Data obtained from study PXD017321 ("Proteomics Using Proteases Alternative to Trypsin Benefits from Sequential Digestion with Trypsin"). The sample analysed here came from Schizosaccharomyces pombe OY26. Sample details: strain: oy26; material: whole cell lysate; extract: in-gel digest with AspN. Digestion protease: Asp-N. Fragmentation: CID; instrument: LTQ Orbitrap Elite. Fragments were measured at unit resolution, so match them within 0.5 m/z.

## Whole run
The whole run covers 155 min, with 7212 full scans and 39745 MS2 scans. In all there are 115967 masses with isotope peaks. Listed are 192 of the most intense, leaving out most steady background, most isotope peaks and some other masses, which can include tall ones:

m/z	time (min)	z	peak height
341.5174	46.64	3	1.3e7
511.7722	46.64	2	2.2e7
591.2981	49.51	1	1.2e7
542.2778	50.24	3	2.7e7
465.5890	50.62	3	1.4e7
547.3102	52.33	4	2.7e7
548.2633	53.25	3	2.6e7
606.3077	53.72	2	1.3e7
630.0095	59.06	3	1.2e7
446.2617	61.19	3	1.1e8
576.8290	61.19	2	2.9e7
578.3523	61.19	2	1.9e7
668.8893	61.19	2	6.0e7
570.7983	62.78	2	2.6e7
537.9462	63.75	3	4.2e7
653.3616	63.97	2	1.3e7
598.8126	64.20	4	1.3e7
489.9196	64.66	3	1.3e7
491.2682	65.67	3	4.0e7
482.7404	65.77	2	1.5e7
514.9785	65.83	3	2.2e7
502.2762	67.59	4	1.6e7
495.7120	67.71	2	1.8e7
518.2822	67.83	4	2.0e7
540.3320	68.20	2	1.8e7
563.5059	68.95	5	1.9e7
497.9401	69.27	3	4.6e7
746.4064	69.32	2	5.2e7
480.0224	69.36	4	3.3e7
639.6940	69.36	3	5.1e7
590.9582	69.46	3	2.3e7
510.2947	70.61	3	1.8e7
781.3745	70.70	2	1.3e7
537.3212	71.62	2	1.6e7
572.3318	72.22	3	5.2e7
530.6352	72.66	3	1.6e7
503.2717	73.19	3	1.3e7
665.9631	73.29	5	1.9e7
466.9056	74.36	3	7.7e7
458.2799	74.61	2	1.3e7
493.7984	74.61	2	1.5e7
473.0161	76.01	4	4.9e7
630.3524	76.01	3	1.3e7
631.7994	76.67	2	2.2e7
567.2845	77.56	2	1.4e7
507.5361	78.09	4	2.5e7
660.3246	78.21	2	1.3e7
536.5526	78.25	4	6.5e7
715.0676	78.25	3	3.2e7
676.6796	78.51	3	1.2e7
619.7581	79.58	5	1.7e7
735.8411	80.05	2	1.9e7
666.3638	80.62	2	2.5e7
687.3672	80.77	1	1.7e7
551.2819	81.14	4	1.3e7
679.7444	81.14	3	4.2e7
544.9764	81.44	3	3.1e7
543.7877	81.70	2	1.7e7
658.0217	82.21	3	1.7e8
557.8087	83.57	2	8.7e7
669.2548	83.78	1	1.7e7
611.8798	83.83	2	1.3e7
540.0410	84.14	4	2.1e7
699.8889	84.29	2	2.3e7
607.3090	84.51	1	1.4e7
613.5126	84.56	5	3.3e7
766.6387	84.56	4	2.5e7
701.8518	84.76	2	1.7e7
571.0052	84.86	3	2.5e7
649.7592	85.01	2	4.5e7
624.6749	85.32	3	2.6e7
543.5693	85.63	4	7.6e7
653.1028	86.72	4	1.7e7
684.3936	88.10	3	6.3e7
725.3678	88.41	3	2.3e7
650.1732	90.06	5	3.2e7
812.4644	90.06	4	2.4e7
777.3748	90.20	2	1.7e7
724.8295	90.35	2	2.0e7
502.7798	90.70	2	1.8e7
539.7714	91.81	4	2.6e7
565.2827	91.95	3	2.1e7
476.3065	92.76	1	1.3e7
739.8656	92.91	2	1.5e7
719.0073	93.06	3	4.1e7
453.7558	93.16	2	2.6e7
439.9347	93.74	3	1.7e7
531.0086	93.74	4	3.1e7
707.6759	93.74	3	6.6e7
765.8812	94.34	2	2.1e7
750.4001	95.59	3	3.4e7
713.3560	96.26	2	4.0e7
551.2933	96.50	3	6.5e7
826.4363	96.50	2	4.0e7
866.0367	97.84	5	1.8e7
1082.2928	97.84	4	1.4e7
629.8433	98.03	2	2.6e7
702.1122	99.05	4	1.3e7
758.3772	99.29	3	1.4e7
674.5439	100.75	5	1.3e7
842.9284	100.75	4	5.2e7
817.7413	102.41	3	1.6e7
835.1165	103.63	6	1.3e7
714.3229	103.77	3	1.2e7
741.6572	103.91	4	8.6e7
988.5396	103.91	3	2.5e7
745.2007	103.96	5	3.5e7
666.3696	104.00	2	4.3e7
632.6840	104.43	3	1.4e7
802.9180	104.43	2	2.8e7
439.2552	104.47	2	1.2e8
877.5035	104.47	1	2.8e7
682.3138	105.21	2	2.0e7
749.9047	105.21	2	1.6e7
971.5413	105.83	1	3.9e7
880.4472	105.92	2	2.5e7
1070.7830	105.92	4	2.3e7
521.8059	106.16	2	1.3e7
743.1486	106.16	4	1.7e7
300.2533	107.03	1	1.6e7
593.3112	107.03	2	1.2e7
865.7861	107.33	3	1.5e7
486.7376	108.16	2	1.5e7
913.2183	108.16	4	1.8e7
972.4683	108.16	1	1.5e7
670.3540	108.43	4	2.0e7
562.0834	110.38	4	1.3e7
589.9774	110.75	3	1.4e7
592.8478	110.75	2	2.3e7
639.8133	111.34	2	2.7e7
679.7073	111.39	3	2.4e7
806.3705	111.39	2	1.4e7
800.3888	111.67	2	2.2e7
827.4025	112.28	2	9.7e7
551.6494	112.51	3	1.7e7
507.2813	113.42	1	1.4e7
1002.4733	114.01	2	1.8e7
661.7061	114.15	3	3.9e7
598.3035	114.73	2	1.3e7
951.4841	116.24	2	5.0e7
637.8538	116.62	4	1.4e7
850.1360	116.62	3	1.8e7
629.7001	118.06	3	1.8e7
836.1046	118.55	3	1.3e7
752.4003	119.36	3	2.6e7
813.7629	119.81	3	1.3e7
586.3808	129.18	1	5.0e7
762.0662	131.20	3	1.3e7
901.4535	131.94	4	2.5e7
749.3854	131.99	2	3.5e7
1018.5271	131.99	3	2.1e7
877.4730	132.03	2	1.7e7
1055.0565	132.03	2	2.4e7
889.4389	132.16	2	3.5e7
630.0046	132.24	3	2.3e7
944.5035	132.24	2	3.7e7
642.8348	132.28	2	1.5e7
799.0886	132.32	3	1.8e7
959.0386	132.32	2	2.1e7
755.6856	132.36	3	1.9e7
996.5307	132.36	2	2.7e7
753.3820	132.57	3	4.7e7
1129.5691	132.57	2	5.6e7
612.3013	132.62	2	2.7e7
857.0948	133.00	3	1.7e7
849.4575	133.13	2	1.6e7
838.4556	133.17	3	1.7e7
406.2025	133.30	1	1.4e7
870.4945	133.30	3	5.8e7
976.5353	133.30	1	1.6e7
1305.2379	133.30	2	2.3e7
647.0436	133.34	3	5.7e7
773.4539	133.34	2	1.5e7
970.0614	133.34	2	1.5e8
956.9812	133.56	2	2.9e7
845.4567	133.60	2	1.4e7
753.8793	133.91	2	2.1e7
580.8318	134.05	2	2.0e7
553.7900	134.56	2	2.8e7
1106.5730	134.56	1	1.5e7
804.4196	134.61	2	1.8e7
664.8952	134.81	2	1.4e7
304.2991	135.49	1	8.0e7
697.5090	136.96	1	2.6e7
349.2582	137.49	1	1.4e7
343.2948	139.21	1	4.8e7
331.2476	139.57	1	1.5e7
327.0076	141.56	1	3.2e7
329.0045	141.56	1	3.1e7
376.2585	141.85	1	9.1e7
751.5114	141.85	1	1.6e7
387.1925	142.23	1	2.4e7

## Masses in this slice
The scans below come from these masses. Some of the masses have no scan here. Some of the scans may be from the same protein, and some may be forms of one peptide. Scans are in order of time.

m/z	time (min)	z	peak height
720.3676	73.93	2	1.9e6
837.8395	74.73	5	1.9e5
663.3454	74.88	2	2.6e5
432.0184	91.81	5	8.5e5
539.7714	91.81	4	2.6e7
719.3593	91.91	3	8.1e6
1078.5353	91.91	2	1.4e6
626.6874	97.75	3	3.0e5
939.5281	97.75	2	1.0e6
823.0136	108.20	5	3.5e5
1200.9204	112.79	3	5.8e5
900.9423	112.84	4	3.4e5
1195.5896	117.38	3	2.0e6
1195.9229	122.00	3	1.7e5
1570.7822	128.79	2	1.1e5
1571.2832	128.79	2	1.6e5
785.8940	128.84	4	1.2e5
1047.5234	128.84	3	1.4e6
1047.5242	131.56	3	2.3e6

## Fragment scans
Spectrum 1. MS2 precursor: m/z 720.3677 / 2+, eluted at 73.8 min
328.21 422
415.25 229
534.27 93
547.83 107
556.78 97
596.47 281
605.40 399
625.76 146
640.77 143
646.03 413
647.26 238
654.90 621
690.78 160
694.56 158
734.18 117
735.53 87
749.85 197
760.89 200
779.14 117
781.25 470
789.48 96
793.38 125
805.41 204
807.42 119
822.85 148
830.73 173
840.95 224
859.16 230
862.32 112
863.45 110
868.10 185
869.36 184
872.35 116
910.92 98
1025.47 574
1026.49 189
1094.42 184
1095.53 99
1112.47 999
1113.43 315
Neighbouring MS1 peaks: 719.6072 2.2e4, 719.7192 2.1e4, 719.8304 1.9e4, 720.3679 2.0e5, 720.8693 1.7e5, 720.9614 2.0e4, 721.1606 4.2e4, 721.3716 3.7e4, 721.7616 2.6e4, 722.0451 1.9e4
Assignments: 328.21 is y3 | 415.25 is y4 | 793.38 is y8 | 534.27 is b5 | 805.41 is b8 | 862.32 is b9 | 1025.47 is b10 | 1112.47 is b11 | 556.78 is b11^2+ | 605.40 is b12^2+ | 654.90 is b13^2+ | 1094.42 is b11-18 | 1026.49 is b10 M+1 | 1095.53 is b11-18 M+1 | 1113.43 is b11 M+1
Leading candidate: NHPGQISAGYSPVL
Probability: 99%
From: Elongation factor 1-alpha-A (tef101, P0CT53) (or a close relative)

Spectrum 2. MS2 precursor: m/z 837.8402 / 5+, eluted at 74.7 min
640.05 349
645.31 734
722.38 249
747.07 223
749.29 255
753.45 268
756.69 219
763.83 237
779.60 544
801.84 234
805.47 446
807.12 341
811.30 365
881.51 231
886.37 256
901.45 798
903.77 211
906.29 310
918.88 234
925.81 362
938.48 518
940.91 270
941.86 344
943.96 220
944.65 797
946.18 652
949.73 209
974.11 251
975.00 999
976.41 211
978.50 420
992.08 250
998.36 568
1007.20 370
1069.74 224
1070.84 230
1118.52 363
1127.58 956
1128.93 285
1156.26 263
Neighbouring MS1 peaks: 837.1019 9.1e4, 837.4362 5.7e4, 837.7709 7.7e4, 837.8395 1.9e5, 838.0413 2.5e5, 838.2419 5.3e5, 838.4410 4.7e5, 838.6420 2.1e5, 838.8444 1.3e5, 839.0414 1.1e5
Assignments: 978.50 is y9 | 807.12 is y21^3+ | 722.38 is b6 | 906.29 is b8 | 1069.74 is b18^2+
Leading candidate: DC(cam)HTAHIAC(cam)KFAELIEKIDRRSGKKIEESPKFVKSG
Probability: 90%
From: Elongation factor 1-alpha-A (tef101, P0CT53) (or a close relative)

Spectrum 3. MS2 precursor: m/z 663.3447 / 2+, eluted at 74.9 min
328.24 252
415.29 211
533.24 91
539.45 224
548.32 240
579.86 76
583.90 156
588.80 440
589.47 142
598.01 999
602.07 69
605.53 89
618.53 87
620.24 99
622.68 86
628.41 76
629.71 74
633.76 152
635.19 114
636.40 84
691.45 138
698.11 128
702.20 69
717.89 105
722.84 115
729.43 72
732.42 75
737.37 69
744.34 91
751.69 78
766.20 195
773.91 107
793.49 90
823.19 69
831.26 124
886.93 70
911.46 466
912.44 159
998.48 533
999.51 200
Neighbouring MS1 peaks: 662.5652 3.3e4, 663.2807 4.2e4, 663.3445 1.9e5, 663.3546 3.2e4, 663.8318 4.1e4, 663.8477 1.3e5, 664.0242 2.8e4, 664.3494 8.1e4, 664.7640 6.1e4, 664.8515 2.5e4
Compared with scan 1, the neutral mass is about 114.05 Da lighter. The peaks in common include that scan's y3, y4 and y8. Moved by the same mass, divided by the ion's charge: scan 1's b8 to 691.45 (b7 here), b10 to 911.46 (b9 here), b11 to 998.48 (b10 here), b12^2+ to 548.32 (b11^2+ here), b13^2+ to 598.01 (b12^2+ here).
Assignments: 328.24 is y3 | 415.29 is y4 | 635.19 is y6 | 793.49 is y8 | 533.24 is b5 | 620.24 is b6 | 691.45 is b7 | 911.46 is b9 | 998.48 is b10 | 548.32 is b11^2+ | 598.01 is b12^2+ | 912.44 is b9 M+1 | 999.51 is b10 M+1
Leading candidate: HPGQISAGYSPVL
Probability: 99%
From: Elongation factor 1-alpha-A (tef101, P0CT53) (or a close relative)

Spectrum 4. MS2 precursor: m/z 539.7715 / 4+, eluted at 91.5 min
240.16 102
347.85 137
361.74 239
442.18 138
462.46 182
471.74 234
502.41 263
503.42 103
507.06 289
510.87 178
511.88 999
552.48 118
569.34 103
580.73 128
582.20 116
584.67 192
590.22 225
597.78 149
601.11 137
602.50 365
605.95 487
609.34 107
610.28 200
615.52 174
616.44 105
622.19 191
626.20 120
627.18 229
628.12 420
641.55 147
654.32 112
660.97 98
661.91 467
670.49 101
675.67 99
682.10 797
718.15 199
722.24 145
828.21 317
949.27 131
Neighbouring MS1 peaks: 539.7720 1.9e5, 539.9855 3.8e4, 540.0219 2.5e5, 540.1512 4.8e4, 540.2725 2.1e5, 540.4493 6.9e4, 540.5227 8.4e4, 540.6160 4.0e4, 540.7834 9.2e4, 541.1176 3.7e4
Assignments: 502.41 is y4 | 615.52 is y5 | 626.20 is y10^2+ | 718.15 is y12^2+ | 582.20 is y15^3+ | 628.12 is y16^3+ | 722.24 is b6 | 361.74 is b6^2+ | 597.78 is b10^2+ | 828.21 is b14^2+ | 552.48 is b14^3+ | 590.22 is b15^3+ | 949.27 is b16^2+ | 503.42 is y4 M+1
Leading candidate: DC(cam)HTAHIAC(cam)KFAELIEKI
Probability: 99%
From: Elongation factor 1-alpha-A (tef101, P0CT53) (or a close relative)

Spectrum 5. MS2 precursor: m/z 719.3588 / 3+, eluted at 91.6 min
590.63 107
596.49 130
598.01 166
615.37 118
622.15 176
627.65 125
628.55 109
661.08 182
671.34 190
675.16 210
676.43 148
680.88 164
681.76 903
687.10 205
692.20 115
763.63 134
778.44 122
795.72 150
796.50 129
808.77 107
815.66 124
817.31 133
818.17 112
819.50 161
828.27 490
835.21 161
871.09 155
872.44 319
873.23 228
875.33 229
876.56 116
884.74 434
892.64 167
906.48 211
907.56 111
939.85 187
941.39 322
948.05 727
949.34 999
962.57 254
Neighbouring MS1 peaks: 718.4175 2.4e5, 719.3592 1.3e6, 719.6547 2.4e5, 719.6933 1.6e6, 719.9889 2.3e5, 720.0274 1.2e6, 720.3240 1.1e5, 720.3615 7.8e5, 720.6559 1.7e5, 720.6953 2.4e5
Same neutral mass as scan 4, at another charge and at about the same time. Recurring here: that scan's b10^2+, b14^2+, b16^2+ and y5.
Assignments: 615.37 is y5 | 815.66 is y7 | 962.57 is y8 | 872.44 is y15^2+ | 941.39 is y16^2+ | 906.48 is b8 | 598.01 is b10^2+ | 671.34 is b11^2+ | 828.27 is b14^2+ | 884.74 is b15^2+ | 949.34 is b16^2+ | 817.31 is b7-18 | 907.56 is b8 M+1
Leading candidate: DC(cam)HTAHIAC(cam)KFAELIEKI
Probability: 99%
From: Elongation factor 1-alpha-A (tef101, P0CT53) (or a close relative)

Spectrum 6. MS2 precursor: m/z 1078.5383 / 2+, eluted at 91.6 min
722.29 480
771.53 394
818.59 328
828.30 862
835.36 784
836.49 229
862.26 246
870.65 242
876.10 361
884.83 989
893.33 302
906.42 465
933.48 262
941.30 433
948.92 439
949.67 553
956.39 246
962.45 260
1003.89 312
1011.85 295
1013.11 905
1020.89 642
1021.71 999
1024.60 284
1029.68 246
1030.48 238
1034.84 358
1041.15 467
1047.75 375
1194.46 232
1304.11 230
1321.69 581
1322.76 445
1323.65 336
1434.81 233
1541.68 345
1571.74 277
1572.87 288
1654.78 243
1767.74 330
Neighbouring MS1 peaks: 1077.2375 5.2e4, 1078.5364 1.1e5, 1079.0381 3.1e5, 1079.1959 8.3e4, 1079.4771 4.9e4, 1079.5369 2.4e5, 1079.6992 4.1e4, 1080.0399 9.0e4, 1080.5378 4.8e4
Same neutral mass as scan 5, in a different charge state and at about the same time. The peaks in common include scan 5's b8, b16^2+, y8 and y16^2+.
Assignments: 962.45 is y8 | 1321.69 is y11 | 1434.81 is y12 | 1571.74 is y13 | 941.30 is y16^2+ | 1020.89 is y17^2+ | 722.29 is b6 | 835.36 is b7 | 906.42 is b8 | 1194.46 is b10 | 1541.68 is b13 | 771.53 is b13^2+ | 1654.78 is b14 | 1767.74 is b15 | 948.92 is b16^2+ | 1013.11 is b17^2+ | 836.49 is b7 M+1 | 1322.76 is y11 M+1 | 1572.87 is y13 M+1
Leading candidate: DC(cam)HTAHIAC(cam)KFAELIEKI
Probability: 99%
From: Elongation factor 1-alpha-A (tef101, P0CT53) (or a close relative)

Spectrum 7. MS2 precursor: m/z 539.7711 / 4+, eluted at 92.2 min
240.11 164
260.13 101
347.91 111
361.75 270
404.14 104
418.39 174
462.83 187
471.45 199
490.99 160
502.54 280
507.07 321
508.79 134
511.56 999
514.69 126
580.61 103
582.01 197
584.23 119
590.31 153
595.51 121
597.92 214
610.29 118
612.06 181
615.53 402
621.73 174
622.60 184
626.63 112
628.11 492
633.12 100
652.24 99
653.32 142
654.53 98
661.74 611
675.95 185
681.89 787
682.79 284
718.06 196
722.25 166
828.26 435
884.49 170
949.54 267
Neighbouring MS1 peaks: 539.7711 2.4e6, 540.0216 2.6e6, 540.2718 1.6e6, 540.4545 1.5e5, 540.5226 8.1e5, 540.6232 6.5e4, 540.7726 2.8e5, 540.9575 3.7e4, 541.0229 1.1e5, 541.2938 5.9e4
Same neutral mass as scan 5, in a different charge state. The peaks in common include that scan's b10^2+, b14^2+, b15^2+ and y5.
Assignments: 260.13 is y2 | 502.54 is y4 | 615.53 is y5 | 661.74 is y11^2+ | 718.06 is y12^2+ | 628.11 is y16^3+ | 722.25 is b6 | 361.75 is b6^2+ | 418.39 is b7^2+ | 597.92 is b10^2+ | 828.26 is b14^2+ | 884.49 is b15^2+ | 590.31 is b15^3+
Leading candidate: DC(cam)HTAHIAC(cam)KFAELIEKI
Probability: 99%
From: Elongation factor 1-alpha-A (tef101, P0CT53) (or a close relative)

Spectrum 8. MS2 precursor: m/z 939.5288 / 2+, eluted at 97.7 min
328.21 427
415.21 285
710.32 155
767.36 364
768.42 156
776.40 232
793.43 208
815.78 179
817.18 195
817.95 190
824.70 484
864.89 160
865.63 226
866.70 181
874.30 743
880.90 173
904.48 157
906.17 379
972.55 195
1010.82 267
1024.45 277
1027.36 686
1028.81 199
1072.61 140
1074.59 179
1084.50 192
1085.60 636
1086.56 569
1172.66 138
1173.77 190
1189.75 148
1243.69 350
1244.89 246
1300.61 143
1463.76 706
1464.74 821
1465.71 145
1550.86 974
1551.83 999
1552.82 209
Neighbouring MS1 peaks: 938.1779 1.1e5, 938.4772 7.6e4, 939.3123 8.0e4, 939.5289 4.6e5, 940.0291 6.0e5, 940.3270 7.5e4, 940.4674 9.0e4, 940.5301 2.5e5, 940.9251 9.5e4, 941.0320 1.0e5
Against scan 1, the neutral mass is about 438.32 Da heavier. Recurring here: scan 1's y3, y4 and y8. Moved by the same mass: scan 1's b5 to 972.55 (b9 here), b8 to 1243.69 (b12 here), b9 to 1300.61 (b13 here), b10 to 1463.76 (b14 here), b11 to 1550.86 (b15 here).
Assignments: 328.21 is y3 | 415.21 is y4 | 793.43 is y8 | 1552.82 is y15 | 972.55 is b9 | 1085.60 is b10 | 1172.66 is b11 | 1243.69 is b12 | 1300.61 is b13 | 1463.76 is b14 | 1550.86 is b15 | 874.30 is b17^2+ | 1074.59 is y11-17 | 776.40 is y8-17 or b15^2+ | 824.70 is b16^2+ or y16-18^2+ | 1244.89 is b12 M+1 | 1551.83 is b15 M+1
Leading candidate: VIILNHPGQISAGYSPVL
Probability: 99%
From: Elongation factor 1-alpha-A (tef101, P0CT53) (or a close relative)

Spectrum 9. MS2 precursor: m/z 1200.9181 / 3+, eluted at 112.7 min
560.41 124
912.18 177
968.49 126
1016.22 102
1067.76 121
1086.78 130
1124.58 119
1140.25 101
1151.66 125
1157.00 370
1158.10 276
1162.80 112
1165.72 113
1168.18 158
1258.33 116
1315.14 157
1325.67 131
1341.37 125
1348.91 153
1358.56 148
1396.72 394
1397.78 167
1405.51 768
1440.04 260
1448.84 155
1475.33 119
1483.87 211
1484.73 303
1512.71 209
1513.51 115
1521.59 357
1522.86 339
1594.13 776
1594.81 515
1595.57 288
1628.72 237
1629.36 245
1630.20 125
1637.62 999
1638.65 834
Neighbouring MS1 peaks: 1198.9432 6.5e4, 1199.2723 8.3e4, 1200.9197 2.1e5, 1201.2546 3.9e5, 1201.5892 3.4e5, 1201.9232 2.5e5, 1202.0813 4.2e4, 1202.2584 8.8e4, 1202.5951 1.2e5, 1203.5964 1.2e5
Assignments: 1325.67 is y13 | 1521.59 is y29^2+ | 912.18 is b17^2+ | 968.49 is b18^2+ | 1483.87 is b28^2+ | 1594.13 is b30^2+ | 1637.62 is b31^2+ | 1124.58 is b32^3+ | 1258.33 is b12-18 | 1405.51 is b13-18 | 1016.22 is b19-18^2+ | 1628.72 is b31-17^2+ or b31-18^2+
Leading candidate: DSKNDPPM(ox)GC(cam)ASFTAQVIILNHPGQISAGYSPVL
Probability: 90%
From: Elongation factor 1-alpha-A (tef101, P0CT53) (or a close relative)

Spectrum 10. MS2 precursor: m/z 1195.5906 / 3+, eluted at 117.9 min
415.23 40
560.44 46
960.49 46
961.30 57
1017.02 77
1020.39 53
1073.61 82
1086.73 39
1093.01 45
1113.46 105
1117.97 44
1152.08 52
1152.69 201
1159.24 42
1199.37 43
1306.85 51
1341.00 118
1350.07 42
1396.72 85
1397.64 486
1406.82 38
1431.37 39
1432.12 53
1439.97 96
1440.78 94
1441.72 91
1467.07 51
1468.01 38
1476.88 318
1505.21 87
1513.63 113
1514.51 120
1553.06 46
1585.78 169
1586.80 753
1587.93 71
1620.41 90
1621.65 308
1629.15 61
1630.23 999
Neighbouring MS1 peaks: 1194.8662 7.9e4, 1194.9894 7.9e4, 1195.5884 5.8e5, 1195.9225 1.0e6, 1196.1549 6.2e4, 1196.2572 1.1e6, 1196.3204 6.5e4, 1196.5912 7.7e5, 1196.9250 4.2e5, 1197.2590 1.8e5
Against scan 9, the neutral mass is about 15.98 Da lighter. Moved by the same mass, divided by the ion's charge: scan 9's b30^2+ to 1585.78, b31^2+ to 1629.15, y29^2+ to 1513.63.
Assignments: 415.23 is y4 | 1513.63 is y29^2+ | 1017.02 is b19^2+ | 1199.37 is b22^2+ | 1396.72 is b26^2+ | 1585.78 is b30^2+ | 1629.15 is b31^2+ | 1086.73 is b31^3+ | 1152.08 is b33^3+ | 1431.37 is b27-18^2+ | 1620.41 is b31-18^2+ | 1073.61 is b20^2+ or y11-18 | 1439.97 is y14 or b27^2+
Leading candidate: DSKNDPPMGC(cam)ASFTAQVIILNHPGQISAGYSPVL
Probability: 60%
From: Elongation factor 1-alpha-A (tef101, P0CT53) (or a close relative), if the peptide is right

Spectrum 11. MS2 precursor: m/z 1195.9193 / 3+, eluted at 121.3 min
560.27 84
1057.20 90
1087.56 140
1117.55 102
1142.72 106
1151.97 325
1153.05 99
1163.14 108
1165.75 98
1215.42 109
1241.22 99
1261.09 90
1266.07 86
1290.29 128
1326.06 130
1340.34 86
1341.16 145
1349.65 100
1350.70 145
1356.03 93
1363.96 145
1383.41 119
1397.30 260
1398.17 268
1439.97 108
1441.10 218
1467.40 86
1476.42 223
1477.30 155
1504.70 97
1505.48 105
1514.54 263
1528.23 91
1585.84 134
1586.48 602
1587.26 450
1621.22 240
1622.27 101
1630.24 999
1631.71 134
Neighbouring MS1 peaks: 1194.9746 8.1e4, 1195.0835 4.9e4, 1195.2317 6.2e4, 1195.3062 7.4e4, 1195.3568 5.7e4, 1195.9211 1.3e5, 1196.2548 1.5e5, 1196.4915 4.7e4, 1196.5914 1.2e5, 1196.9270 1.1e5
Assignments: 1439.97 is y14 | 1163.14 is y22^2+ | 1350.70 is y26^2+ | 1397.30 is b26^2+ | 1441.10 is b27^2+ | 1476.42 is b28^2+ | 1586.48 is b30^2+ | 1630.24 is b31^2+ | 560.27 is y5-18 | 1467.40 is b28-18^2+
Leading candidate: DSKN(deam)DPPMGC(cam)ASFTAQVIILNHPGQISAGYSPVL
Probability: 45%
Other candidates: DSKNDPPMGC(cam)ASFTAQ(deam)VIILNHPGQISAGYSPVL (confidence 15%); DSKNDPPMGC(cam)ASFTAQVIILN(deam)HPGQISAGYSPVL (confidence 10%); DSKNDPPMGC(cam)ASFTAQVIILNHPGQ(deam)ISAGYSPVL (confidence 5%)
From: Elongation factor 1-alpha-A (tef101, P0CT53) (or a close relative), if the peptide is right

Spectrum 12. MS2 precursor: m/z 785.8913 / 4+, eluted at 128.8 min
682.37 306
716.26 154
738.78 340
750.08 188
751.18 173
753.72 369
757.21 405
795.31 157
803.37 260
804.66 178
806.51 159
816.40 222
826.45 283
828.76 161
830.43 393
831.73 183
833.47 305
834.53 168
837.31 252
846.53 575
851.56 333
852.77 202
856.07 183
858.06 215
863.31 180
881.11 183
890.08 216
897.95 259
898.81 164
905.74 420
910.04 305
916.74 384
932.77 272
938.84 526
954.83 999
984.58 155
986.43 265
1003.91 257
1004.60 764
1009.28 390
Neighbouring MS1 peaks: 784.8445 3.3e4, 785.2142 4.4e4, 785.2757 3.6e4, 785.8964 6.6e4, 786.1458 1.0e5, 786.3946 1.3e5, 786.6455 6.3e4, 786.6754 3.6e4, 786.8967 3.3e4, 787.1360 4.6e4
Assignments: 833.47 is y16^2+ | 890.08 is y17^2+ | 816.40 is b8 | 851.56 is b16^2+
Leading candidate: DPPMGC(cam)ASFTAQVIILNHPGQISAGYSPVL
Probability: 60%
From: Elongation factor 1-alpha-A (tef101, P0CT53) (or a close relative), if the peptide is right

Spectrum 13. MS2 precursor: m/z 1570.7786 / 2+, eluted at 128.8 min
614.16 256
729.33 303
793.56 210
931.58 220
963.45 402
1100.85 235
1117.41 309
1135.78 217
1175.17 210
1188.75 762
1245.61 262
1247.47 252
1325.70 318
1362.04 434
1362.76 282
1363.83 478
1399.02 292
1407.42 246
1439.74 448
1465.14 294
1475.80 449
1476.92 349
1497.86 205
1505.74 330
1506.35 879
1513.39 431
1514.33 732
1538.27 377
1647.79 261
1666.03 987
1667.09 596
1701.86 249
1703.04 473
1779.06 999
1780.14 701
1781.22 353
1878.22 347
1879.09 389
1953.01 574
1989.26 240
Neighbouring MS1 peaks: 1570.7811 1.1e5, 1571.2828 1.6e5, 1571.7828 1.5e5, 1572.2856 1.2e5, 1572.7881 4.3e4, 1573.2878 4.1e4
Assignments: 793.56 is y8 | 1188.75 is y12 | 1325.70 is y13 | 1439.74 is y14 | 1666.03 is y16 | 1779.06 is y17 | 1878.22 is y18 | 1465.14 is y28^2+ | 1513.39 is y29^2+ | 729.33 is b7 | 963.45 is b9 | 1135.78 is b11 | 1362.76 is b13 | 1475.80 is b14 | 1701.86 is b16 | 1953.01 is b18 | 1363.83 is b26^2+ | 1989.26 is y19-17 | 1117.41 is b11-18 | 1245.61 is b12-18 | 1407.42 is b27^2+ or y27-18^2+ | 1476.92 is b14 M+1 | 1667.09 is y16 M+1 | 1780.14 is y17 M+1 | 1879.09 is y18 M+1
Leading candidate: DPPMGC(cam)ASFTAQVIILNHPGQISAGYSPVL
Probability: 90%
From: Elongation factor 1-alpha-A (tef101, P0CT53) (or a close relative)

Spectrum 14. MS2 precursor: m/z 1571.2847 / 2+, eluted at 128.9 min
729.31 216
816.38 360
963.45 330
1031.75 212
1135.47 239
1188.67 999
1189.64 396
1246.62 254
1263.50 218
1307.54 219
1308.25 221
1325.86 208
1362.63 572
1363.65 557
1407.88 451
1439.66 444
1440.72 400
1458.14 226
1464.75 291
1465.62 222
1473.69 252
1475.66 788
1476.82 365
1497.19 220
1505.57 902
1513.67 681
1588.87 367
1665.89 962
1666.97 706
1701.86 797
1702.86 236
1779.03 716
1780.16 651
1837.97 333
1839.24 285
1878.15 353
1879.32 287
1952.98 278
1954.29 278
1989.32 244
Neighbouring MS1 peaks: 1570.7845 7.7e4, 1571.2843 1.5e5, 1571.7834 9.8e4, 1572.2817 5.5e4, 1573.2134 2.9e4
Assignments: 1188.67 is y12 | 1325.86 is y13 | 1439.66 is y14 | 1665.89 is y16 | 1779.03 is y17 | 1878.15 is y18 | 1464.75 is y28^2+ | 1513.67 is y29^2+ | 729.31 is b7 | 816.38 is b8 | 963.45 is b9 | 1135.47 is b11 | 1263.50 is b12 | 1362.63 is b13 | 1475.66 is b14 | 1588.87 is b15 | 1701.86 is b16 | 1952.98 is b18 | 1505.57 is b29^2+ | 1246.62 is b12-17 | 1189.64 is y12 M+1 | 1363.65 is b13 M+1 | 1440.72 is y14 M+1 | 1476.82 is b14 M+1 | 1666.97 is y16 M+1 | 1702.86 is b16 M+1 | 1780.16 is y17 M+1 | 1879.32 is y18 M+1
Leading candidate: DPPMGC(cam)ASFTAQVIILNHPGQISAGYSPVL at M+1
Probability: 99%
From: Elongation factor 1-alpha-A (tef101, P0CT53) (or a close relative)

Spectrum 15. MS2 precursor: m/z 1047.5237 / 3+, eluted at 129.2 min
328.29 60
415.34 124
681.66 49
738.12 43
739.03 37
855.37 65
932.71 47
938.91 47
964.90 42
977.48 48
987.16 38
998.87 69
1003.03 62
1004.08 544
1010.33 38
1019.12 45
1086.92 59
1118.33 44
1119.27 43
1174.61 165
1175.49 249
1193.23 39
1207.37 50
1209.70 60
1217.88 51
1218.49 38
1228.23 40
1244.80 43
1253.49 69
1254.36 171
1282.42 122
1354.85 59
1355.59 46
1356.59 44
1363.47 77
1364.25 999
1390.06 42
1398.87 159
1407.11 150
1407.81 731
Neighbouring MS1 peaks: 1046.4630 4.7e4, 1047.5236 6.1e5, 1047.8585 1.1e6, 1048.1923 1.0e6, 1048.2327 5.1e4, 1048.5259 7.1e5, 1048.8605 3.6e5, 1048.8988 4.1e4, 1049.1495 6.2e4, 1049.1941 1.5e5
Relative to scan 1, the neutral mass is about 1700.83 Da heavier. Recurring here: that scan's y3 and y4. Moved by the same mass, divided by the ion's charge: that scan's b11^2+ to 1407.11 (b27^2+ here).
Assignments: 328.29 is y3 | 415.34 is y4 | 1174.61 is b22^2+ | 1253.49 is b24^2+ | 1282.42 is b25^2+ | 1407.11 is b27^2+ | 1244.80 is b24-18^2+ | 1354.85 is b26-18^2+
Leading candidate: DPPMGC(cam)ASFTAQVIILNHPGQISAGYSPVL
Probability: 60%
From: Elongation factor 1-alpha-A (tef101, P0CT53) (or a close relative), if the peptide is right

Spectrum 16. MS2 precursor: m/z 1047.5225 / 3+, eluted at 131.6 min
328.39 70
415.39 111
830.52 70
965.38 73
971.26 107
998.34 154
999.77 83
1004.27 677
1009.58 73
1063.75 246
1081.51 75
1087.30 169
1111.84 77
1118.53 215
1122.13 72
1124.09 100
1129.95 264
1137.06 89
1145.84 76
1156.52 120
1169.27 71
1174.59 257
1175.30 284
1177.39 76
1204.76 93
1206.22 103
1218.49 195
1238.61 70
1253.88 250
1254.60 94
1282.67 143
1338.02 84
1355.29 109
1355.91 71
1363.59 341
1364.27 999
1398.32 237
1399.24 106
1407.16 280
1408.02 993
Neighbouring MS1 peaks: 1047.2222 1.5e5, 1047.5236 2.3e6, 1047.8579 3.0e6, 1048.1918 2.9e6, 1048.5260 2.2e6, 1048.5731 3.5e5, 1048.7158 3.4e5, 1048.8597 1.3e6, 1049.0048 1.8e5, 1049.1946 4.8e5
Against scan 1, the neutral mass is about 1700.82 Da heavier. Recurring here: that scan's y3 and y4. Moved by the same mass, divided by the ion's charge: that scan's b11^2+ to 1407.16 (b27^2+ here).
Assignments: 328.39 is y3 | 415.39 is y4 | 1174.59 is b22^2+ | 1218.49 is b23^2+ | 1253.88 is b24^2+ | 1363.59 is b26^2+ | 1407.16 is b27^2+ | 1398.32 is b27-18^2+ | 1118.53 is b21^2+ or b11-17
Leading candidate: DPPMGC(cam)ASFTAQVIILNHPGQISAGYSPVL
Probability: 60%
From: Elongation factor 1-alpha-A (tef101, P0CT53) (or a close relative), if the peptide is right

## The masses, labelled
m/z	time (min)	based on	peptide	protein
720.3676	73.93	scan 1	NHPGQISAGYSPVL	tef101 (or a close relative)
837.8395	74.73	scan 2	DC(cam)HTAHIAC(cam)KFAELIEKIDRRSGKKIEESPKFVKSG	tef101 (or a close relative)
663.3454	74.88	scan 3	HPGQISAGYSPVL	tef101 (or a close relative)
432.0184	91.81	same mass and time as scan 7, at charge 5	DC(cam)HTAHIAC(cam)KFAELIEKI	tef101 (or a close relative)
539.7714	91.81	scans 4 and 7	DC(cam)HTAHIAC(cam)KFAELIEKI	tef101 (or a close relative)
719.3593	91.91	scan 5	DC(cam)HTAHIAC(cam)KFAELIEKI	tef101 (or a close relative)
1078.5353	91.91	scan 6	DC(cam)HTAHIAC(cam)KFAELIEKI	tef101 (or a close relative)
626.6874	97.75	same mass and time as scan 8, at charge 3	VIILNHPGQISAGYSPVL	tef101 (or a close relative)
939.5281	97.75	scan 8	VIILNHPGQISAGYSPVL	tef101 (or a close relative)
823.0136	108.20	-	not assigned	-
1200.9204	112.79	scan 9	DSKNDPPM(ox)GC(cam)ASFTAQVIILNHPGQISAGYSPVL	tef101 (or a close relative)
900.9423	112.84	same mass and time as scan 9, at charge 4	DSKNDPPM(ox)GC(cam)ASFTAQVIILNHPGQISAGYSPVL	tef101 (or a close relative)
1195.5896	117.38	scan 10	DSKNDPPMGC(cam)ASFTAQVIILNHPGQISAGYSPVL (uncertain)	tef101 (or a close relative), if the peptide is right
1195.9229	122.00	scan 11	DSKN(deam)DPPMGC(cam)ASFTAQVIILNHPGQISAGYSPVL (only a guess)	tef101 (or a close relative), if the peptide is right
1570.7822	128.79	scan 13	DPPMGC(cam)ASFTAQVIILNHPGQISAGYSPVL	tef101 (or a close relative)
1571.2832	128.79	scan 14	DPPMGC(cam)ASFTAQVIILNHPGQISAGYSPVL at M+1	tef101 (or a close relative)
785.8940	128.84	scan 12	DPPMGC(cam)ASFTAQVIILNHPGQISAGYSPVL (uncertain)	tef101 (or a close relative), if the peptide is right
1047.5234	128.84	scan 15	DPPMGC(cam)ASFTAQVIILNHPGQISAGYSPVL (uncertain)	tef101 (or a close relative), if the peptide is right
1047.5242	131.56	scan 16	DPPMGC(cam)ASFTAQVIILNHPGQISAGYSPVL (uncertain)	tef101 (or a close relative), if the peptide is right

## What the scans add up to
- Scans 1, 2, 3, 4, 5, 6, 7, 8, 9, 13 and 14: 7 peptides of Elongation factor 1-alpha-A (tef101, P0CT53). These scans cover residues 326-395 of its 460 residues. Each could also come from a close relative. Scans 10, 11, 12, 15 and 16 may belong here too.